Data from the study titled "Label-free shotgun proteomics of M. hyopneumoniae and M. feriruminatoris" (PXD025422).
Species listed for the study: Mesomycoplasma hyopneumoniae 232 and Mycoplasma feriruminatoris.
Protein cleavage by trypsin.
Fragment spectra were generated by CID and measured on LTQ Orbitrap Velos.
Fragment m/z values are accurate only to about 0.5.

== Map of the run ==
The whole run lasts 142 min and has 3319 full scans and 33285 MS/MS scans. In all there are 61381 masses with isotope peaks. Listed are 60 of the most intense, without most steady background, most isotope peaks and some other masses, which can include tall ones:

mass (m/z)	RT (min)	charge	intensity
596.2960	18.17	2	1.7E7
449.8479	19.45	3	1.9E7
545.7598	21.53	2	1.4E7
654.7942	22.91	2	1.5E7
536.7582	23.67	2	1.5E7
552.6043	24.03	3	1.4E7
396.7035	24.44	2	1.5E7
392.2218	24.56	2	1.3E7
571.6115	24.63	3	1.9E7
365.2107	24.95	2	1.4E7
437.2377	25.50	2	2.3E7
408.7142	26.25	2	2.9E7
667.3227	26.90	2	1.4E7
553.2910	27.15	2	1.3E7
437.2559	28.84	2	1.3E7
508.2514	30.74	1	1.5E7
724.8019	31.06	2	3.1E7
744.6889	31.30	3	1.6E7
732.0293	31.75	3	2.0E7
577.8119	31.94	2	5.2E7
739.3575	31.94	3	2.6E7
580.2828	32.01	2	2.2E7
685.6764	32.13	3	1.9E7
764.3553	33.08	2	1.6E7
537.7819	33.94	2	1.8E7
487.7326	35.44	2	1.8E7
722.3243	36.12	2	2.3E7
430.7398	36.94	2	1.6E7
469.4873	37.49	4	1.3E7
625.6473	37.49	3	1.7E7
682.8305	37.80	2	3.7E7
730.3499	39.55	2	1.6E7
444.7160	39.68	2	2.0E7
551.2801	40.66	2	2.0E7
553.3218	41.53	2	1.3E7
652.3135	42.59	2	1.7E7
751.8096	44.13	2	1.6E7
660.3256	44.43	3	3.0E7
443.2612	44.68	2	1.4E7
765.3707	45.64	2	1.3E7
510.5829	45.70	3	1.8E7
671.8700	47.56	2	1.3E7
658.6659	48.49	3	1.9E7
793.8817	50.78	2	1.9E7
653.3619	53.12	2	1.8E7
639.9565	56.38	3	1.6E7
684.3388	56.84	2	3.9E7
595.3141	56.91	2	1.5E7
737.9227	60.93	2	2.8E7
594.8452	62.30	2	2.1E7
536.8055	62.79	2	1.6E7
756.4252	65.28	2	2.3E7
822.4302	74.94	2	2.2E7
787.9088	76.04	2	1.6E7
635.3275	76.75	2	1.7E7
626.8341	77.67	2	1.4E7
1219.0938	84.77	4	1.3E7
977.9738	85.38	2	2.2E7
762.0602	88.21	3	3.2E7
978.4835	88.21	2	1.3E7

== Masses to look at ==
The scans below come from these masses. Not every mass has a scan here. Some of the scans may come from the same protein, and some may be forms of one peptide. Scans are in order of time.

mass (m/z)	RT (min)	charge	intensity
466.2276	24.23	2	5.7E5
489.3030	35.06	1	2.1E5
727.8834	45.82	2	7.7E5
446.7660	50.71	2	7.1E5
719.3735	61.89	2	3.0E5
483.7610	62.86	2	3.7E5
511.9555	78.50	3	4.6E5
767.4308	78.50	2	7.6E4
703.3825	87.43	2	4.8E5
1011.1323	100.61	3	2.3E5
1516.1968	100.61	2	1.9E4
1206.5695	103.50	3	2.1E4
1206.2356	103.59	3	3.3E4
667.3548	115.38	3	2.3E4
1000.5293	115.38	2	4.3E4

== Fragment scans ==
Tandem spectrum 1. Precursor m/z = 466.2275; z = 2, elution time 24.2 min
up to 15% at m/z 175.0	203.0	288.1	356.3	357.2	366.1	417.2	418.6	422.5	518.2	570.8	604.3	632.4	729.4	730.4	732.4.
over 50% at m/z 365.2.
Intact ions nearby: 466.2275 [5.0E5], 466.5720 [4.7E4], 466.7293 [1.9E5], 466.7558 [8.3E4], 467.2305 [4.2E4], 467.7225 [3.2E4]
ID: SDPNTELR 99%
Peak assignments: 203.0 -> b2; 288.1 -> y2; 356.3 -> y6-18^2; 365.2 -> y6^2; 417.2 -> y3; 729.4 -> y6; 730.4 -> y6 M+1

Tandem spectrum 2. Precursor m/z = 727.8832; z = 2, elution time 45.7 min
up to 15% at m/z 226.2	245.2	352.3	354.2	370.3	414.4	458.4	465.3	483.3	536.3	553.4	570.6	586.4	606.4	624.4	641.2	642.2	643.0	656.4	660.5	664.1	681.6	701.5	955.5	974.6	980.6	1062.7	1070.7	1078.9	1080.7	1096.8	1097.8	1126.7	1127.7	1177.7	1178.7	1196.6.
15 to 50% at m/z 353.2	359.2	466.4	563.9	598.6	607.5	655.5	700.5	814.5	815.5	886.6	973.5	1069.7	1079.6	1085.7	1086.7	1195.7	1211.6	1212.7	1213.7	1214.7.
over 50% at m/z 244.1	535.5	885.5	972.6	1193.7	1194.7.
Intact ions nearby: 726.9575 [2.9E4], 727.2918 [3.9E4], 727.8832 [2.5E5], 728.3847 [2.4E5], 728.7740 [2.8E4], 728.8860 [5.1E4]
ID: QLQLSANNQVDPK 99%
Peak assignments: 226.2 -> y2-18; 244.1 -> y2; 352.3 -> b3-18; 353.2 -> b3-17; 354.2 -> b3-17 M+1; 359.2 -> y3; 370.3 -> b3; 458.4 -> y4; 465.3 -> b4-18; 466.4 -> b4-17; 483.3 -> b4; 553.4 -> b5-17; 586.4 -> y5; 598.6 -> y11-18^2; 607.5 -> y11^2; 624.4 -> b6-17; 664.1 -> y12^2; 700.5 -> y6; 701.5 -> y6 M+1; 814.5 -> y7; 815.5 -> y7 M+1; 885.5 -> y8; 886.6 -> y8 M+1; 955.5 -> y9-17; 972.6 -> y9; 973.5 -> y9 M+1; 980.6 -> b9-17; 1079.6 -> b10-17; 1080.7 -> b10-17 M+1; 1085.7 -> y10; 1086.7 -> y10 M+1; 1096.8 -> b10; 1097.8 -> b10 M+1; 1193.7 -> b11-18; 1194.7 -> b11-18 M+1; 1211.6 -> b11; 1213.7 -> y11; 1214.7 -> y11 M+1

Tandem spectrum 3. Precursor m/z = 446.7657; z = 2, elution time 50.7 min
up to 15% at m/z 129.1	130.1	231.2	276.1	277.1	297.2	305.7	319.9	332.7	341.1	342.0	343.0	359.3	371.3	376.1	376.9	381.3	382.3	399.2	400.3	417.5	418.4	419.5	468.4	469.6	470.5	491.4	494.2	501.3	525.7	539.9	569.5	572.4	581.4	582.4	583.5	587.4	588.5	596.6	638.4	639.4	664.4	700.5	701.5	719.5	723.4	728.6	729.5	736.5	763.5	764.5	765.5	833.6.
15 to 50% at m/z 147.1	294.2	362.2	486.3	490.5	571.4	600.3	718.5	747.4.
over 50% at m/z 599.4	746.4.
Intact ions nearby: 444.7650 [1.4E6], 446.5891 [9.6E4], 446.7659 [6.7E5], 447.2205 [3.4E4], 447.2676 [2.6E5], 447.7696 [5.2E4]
ID: RLESLFK 99%
Peak assignments: 129.1 -> a1 or y1-18; 147.1 -> y1; 276.1 -> y2-18; 294.2 -> y2; 371.3 -> a3; 381.3 -> b3-18; 399.2 -> b3; 486.3 -> b4; 494.2 -> y4; 571.4 -> a5; 581.4 -> b5-18; 599.4 -> b5; 600.3 -> b5 M+1; 718.5 -> y6-18 or a6; 729.5 -> b6-17; 746.4 -> b6; 747.4 -> b6 M+1

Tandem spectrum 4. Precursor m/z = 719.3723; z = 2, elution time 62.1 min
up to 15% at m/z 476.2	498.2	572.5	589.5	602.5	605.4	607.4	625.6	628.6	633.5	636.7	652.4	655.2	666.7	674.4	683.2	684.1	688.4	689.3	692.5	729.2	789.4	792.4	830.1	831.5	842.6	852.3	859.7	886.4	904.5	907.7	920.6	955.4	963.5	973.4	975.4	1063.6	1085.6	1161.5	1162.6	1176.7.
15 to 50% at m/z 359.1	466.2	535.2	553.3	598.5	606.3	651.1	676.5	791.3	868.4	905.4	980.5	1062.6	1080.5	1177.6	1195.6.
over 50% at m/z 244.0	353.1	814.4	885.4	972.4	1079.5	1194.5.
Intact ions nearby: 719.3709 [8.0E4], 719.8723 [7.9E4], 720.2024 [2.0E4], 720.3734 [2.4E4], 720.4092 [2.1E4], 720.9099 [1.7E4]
Against scan 2, this peptide measures about 17.02 Da lighter. The peaks in common include that scan's y2, y3, y7, y8, y9 and y10. Moved by the same mass: scan 2's b3 to 353.1, b4 to 466.2, b10 to 1079.5, b11 to 1194.5.
ID: [Gln->pyro-Glu]-QLQLSANNQVDPK 99%
Peak assignments: 244.0 -> y2; 353.1 -> b3; 359.1 -> y3; 466.2 -> b4; 535.2 -> b5-18; 553.3 -> b5; 606.3 -> b6-18; 683.2 -> y6-17; 814.4 -> y7; 852.3 -> b8; 885.4 -> y8; 886.4 -> y8 M+1; 955.4 -> y9-17; 972.4 -> y9; 973.4 -> y9 M+1; 980.5 -> b9; 1079.5 -> b10; 1080.5 -> b10 M+1; 1085.6 -> y10; 1177.6 -> b11-17; 1194.5 -> b11; 1195.6 -> b11 M+1

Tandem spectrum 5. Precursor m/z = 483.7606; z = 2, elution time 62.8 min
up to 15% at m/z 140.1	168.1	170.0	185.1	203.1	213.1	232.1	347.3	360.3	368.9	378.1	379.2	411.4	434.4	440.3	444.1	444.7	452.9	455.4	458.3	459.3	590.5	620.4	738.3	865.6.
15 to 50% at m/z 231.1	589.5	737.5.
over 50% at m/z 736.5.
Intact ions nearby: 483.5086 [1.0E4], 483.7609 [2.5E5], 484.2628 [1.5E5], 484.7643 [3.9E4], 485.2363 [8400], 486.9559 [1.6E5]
ID: TEFLESIK 99%
Peak assignments: 203.1 -> a2; 231.1 -> b2; 347.3 -> y3; 360.3 -> b3-18; 368.9 -> y6^2; 378.1 -> b3; 379.2 -> b3 M+1; 458.3 -> y4-18; 589.5 -> y5; 590.5 -> y5 M+1; 620.4 -> b5; 736.5 -> y6; 737.5 -> y6 M+1

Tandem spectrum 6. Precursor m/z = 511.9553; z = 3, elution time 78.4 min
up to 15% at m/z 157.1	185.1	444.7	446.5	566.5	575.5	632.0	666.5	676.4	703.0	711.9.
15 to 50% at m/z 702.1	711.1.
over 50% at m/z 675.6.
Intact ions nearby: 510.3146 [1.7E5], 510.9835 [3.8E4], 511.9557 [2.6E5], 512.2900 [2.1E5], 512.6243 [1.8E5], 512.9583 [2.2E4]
ID: IASLEEFNEIIKK 90%
Peak assignments: 185.1 -> b2; 575.5 -> y9^2; 632.0 -> y10^2; 666.5 -> y11-18^2; 675.6 -> y11^2; 702.1 -> y12-18^2; 711.1 -> y12^2

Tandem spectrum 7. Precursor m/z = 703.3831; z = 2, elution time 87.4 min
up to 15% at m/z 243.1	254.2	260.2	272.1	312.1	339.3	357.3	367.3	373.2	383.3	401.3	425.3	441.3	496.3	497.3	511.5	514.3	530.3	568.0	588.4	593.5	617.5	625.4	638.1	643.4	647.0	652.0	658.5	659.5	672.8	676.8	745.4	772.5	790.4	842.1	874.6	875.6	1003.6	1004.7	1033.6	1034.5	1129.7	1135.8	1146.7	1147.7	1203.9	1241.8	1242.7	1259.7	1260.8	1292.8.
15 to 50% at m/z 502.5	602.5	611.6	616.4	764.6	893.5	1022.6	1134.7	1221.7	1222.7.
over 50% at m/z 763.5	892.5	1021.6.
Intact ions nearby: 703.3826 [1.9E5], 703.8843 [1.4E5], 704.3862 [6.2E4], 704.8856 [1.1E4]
Relative to scan 6, the neutral mass is about 128.09 Da lighter. Shifted by that mass, divided by the ion's charge: scan 6's y9^2 to 511.5 (y8^2 here), y10^2 to 568.0 (y9^2 here), y11^2 to 611.6 (y10^2 here), y12^2 to 647.0 (y11^2 here).
ID: IASLEEFNEIIK 99%
Peak assignments: 243.1 -> y2-17; 254.2 -> b3-18; 260.2 -> y2; 272.1 -> b3; 357.3 -> a4; 367.3 -> b4-18; 496.3 -> b5-18; 502.5 -> y4 or y8-18^2; 511.5 -> y8^2; 514.3 -> b5; 568.0 -> y9^2; 602.5 -> y10-18^2; 611.6 -> y10^2; 616.4 -> y5; 617.5 -> y5 M+1; 625.4 -> b6-18; 638.1 -> y11-18^2; 643.4 -> b6; 647.0 -> y11^2; 745.4 -> y6-18; 763.5 -> y6; 764.6 -> y6 M+1; 772.5 -> b7-18; 790.4 -> b7; 892.5 -> y7; 893.5 -> y7 M+1; 1003.6 -> y8-18; 1004.7 -> y8-18 M+1; 1021.6 -> y8; 1022.6 -> y8 M+1; 1033.6 -> b9; 1034.5 -> b9 M+1; 1129.7 -> b10-17; 1134.7 -> y9; 1135.8 -> y9 M+1; 1146.7 -> b10; 1147.7 -> b10 M+1; 1221.7 -> y10; 1222.7 -> y10 M+1; 1241.8 -> b11-18; 1242.7 -> b11-17; 1259.7 -> b11; 1260.8 -> b11 M+1; 1292.8 -> y11

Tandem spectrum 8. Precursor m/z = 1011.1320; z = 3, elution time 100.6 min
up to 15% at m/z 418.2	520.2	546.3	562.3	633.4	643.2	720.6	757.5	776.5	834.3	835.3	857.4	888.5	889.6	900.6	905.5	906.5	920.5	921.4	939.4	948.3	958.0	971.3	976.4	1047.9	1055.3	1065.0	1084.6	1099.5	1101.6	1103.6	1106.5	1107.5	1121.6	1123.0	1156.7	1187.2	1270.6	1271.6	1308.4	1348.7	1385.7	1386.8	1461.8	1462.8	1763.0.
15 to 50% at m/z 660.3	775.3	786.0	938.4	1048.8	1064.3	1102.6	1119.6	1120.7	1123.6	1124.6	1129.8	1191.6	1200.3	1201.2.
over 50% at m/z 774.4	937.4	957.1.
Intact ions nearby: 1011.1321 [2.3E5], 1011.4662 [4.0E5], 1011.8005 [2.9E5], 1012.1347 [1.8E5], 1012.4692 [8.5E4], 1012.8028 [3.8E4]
ID: LQDYISNATLNDLNADFWYNNQNER 99%
Peak assignments: 418.2 -> y3; 520.2 -> b4; 546.3 -> y4; 562.3 -> y8^2; 633.4 -> b5; 643.2 -> y5-17; 660.3 -> y5; 720.6 -> b6; 757.5 -> y6-17; 774.4 -> y6; 775.3 -> y6 M+1; 786.0 -> y12^2; 834.3 -> b7; 905.5 -> b8; 906.5 -> b8 M+1; 937.4 -> y7; 938.4 -> y7 M+1; 957.1 -> y15^2; 1047.9 -> b18^2; 1064.3 -> y17^2; 1099.5 -> y18^2; 1101.6 -> b10-18; 1102.6 -> b10-17; 1103.6 -> b10-17 M+1; 1106.5 -> y8-17; 1107.5 -> y8-17 M+1; 1119.6 -> b10; 1120.7 -> b19-18^2; 1123.6 -> y8; 1124.6 -> y8 M+1; 1129.8 -> b19^2; 1156.7 -> y19^2; 1200.3 -> y20^2; 1270.6 -> y9; 1271.6 -> y9 M+1; 1348.7 -> b12; 1385.7 -> y10; 1386.8 -> y10 M+1; 1461.8 -> b13

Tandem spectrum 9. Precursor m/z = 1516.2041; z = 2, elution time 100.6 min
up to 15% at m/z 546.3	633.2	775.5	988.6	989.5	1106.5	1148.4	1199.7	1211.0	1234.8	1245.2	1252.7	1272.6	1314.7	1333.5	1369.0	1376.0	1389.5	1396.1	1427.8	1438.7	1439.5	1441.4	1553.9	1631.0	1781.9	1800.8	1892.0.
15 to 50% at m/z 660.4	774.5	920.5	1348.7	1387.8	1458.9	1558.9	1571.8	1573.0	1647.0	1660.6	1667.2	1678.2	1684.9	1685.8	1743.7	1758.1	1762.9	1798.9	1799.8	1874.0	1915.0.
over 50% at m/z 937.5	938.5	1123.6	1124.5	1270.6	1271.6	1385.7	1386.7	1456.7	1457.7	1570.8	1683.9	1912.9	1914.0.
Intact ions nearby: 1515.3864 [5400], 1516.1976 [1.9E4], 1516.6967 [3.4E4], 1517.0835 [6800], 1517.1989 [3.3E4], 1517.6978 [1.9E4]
Same neutral mass as scan 8, in a different charge state and at about the same time. Recurring here: scan 8's b12, y4, y5, y6, y7, y8, y9 and y10.
ID: LQDYISNATLNDLNADFWYNNQNER 90%
Peak assignments: 546.3 -> y4; 660.4 -> y5; 774.5 -> y6; 775.5 -> y6 M+1; 920.5 -> y7-17; 937.5 -> y7; 938.5 -> y7 M+1; 988.6 -> b9-18; 989.5 -> b9-17; 1106.5 -> y8-17; 1123.6 -> y8; 1124.5 -> y8 M+1; 1270.6 -> y9; 1271.6 -> y9 M+1; 1348.7 -> b12; 1385.7 -> y10; 1386.7 -> y10 M+1; 1438.7 -> y11-18; 1456.7 -> y11; 1457.7 -> y11 M+1; 1570.8 -> y12; 1571.8 -> y12 M+1; 1647.0 -> b15; 1683.9 -> y13; 1684.9 -> y13 M+1; 1781.9 -> y14-17; 1798.9 -> y14; 1892.0 -> b17-17; 1912.9 -> y15; 1914.0 -> y15 M+1

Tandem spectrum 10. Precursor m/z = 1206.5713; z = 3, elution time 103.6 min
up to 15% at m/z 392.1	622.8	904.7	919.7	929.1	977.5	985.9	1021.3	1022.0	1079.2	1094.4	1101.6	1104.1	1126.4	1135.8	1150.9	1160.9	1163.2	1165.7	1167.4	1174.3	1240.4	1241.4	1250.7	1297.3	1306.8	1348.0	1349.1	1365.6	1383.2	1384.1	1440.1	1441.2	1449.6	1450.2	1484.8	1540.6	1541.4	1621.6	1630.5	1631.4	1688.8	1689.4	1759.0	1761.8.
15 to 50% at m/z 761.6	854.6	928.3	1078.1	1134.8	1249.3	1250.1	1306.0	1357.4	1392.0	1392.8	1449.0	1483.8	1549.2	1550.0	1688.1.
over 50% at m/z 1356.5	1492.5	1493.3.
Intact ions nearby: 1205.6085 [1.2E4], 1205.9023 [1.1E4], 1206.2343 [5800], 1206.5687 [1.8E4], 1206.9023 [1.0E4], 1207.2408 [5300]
ID: LQDYISNATLNDLNADFWYN[Deamidated]NQNERWELR via the M+1 peak 50%; else LQDYISNATLNDLNADFWYNNQN[Deamidated]ERWELR via the M+1 peak 15%; else LQDYISNATLNDLNADFWYNN[Deamidated]QNERWELR via the M+1 peak 15%
Peak assignments (best match): 622.8 -> y9^2; 928.3 -> y13^2 or y22^3; 985.9 -> y14^2; 1021.3 -> y15^2; 1101.6 -> b10-18; 1134.8 -> y17^2; 1249.3 -> y19^2; 1306.0 -> y20^2; 1356.5 -> y21^2; 1383.2 -> y22-18^2; 1392.0 -> y22^2; 1449.0 -> y23^2; 1483.8 -> y24-18^2; 1492.5 -> y24^2; 1549.2 -> y25^2; 1630.5 -> y26^2; 1688.1 -> y27^2; 1761.8 -> b16

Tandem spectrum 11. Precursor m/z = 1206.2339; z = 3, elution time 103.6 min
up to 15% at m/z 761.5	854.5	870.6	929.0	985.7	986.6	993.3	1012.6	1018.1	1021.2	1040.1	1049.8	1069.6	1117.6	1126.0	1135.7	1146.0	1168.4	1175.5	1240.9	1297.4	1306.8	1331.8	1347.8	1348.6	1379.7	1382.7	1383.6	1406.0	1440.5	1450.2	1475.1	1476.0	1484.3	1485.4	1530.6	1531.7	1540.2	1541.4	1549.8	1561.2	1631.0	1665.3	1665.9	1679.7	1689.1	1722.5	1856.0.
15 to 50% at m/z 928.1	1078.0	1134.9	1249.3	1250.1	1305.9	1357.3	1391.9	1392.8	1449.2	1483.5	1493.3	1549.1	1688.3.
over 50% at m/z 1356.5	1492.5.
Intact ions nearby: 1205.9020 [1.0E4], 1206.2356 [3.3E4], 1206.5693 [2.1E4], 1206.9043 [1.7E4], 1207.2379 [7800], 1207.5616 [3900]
ID: LQDYISNATLNDLN[Deamidated]ADFWYNNQNERWELR 45%; else LQDYISNATLNDLNADFWYNNQN[Deamidated]ERWELR 10%; else LQDYISNATLN[Deamidated]DLNADFWYNNQNERWELR 10%; else LQDYISNATLNDLNADFWYNN[Deamidated]QNERWELR 5%
Peak assignments (best match): 761.5 -> y11^2; 854.5 -> y12^2; 928.1 -> y13^2; 1021.2 -> y15^2; 1069.6 -> y16-18^2; 1134.9 -> y17^2; 1249.3 -> y19^2; 1305.9 -> y20^2; 1347.8 -> y21-18^2; 1356.5 -> y21^2; 1383.6 -> y22-17^2 or y22-18^2; 1391.9 -> y22^2; 1449.2 -> y23^2; 1492.5 -> y24^2; 1540.2 -> y25-18^2; 1549.1 -> y25^2; 1631.0 -> y26^2; 1665.3 -> b27^2; 1688.3 -> y27^2

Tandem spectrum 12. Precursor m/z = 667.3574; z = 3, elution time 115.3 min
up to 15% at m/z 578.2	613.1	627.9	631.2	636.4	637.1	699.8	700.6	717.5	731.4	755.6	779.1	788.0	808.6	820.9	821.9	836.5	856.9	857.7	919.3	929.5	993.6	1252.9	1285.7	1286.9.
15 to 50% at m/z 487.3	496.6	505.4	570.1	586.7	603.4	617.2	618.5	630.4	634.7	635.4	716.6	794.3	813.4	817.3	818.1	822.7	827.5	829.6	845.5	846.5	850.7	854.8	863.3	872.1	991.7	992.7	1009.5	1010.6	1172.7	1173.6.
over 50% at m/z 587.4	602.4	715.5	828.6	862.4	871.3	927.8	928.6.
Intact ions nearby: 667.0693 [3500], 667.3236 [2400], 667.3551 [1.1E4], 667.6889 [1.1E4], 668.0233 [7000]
ID: QSAANYLNFYILDQVLK 99%
Peak assignments: 487.3 -> y4; 496.6 -> y8^2; 505.4 -> b9^2; 570.1 -> y9^2; 586.7 -> b10^2; 602.4 -> y5; 603.4 -> y5 M+1; 635.4 -> b6; 636.4 -> b6 M+1; 715.5 -> y6; 716.6 -> y6 M+1; 731.4 -> b7-17; 828.6 -> y7; 829.6 -> y7 M+1; 862.4 -> b8; 863.3 -> b8 M+1; 871.3 -> b15^2; 927.8 -> b16^2; 991.7 -> y8; 1009.5 -> b9; 1010.6 -> b9 M+1; 1172.7 -> b10; 1173.6 -> b10 M+1; 1252.9 -> y10; 1285.7 -> b11; 1286.9 -> b11 M+1

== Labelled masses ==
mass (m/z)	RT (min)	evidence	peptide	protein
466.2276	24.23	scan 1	SDPNTELR	mhp363
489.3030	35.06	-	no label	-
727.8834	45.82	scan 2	QLQLSANNQVDPK	mhp363
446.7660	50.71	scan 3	RLESLFK	mhp363
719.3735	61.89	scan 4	[Gln->pyro-Glu]-QLQLSANNQVDPK	mhp363
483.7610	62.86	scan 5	TEFLESIK	mhp363
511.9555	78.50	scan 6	IASLEEFNEIIKK	mhp363
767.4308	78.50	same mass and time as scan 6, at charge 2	IASLEEFNEIIKK	mhp363
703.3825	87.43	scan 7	IASLEEFNEIIK	mhp363
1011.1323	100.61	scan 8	LQDYISNATLNDLNADFWYNNQNER	mhp363
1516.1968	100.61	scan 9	LQDYISNATLNDLNADFWYNNQNER	mhp363
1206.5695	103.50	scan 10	LQDYISNATLNDLNADFWYN[Deamidated]NQNERWELR via the M+1 peak (uncertain)	mhp363, if the peptide is right
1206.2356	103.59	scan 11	LQDYISNATLNDLN[Deamidated]ADFWYNNQNERWELR (only a guess)	mhp363, if the peptide is right
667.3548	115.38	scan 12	QSAANYLNFYILDQVLK	mhp363
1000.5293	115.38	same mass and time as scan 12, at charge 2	QSAANYLNFYILDQVLK	mhp363

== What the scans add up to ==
- Scans 1, 2, 3, 4, 5, 6, 7, 8, 9 and 12: 8 peptides of Membrane protein P80 (mhp363, Q600U1, Mesomycoplasma hyopneumoniae). These scans cover residues 549-574, 621-645, 650-674, 679-686 and 692-698 of its 701 residues. Scans 10 and 11 may belong here too.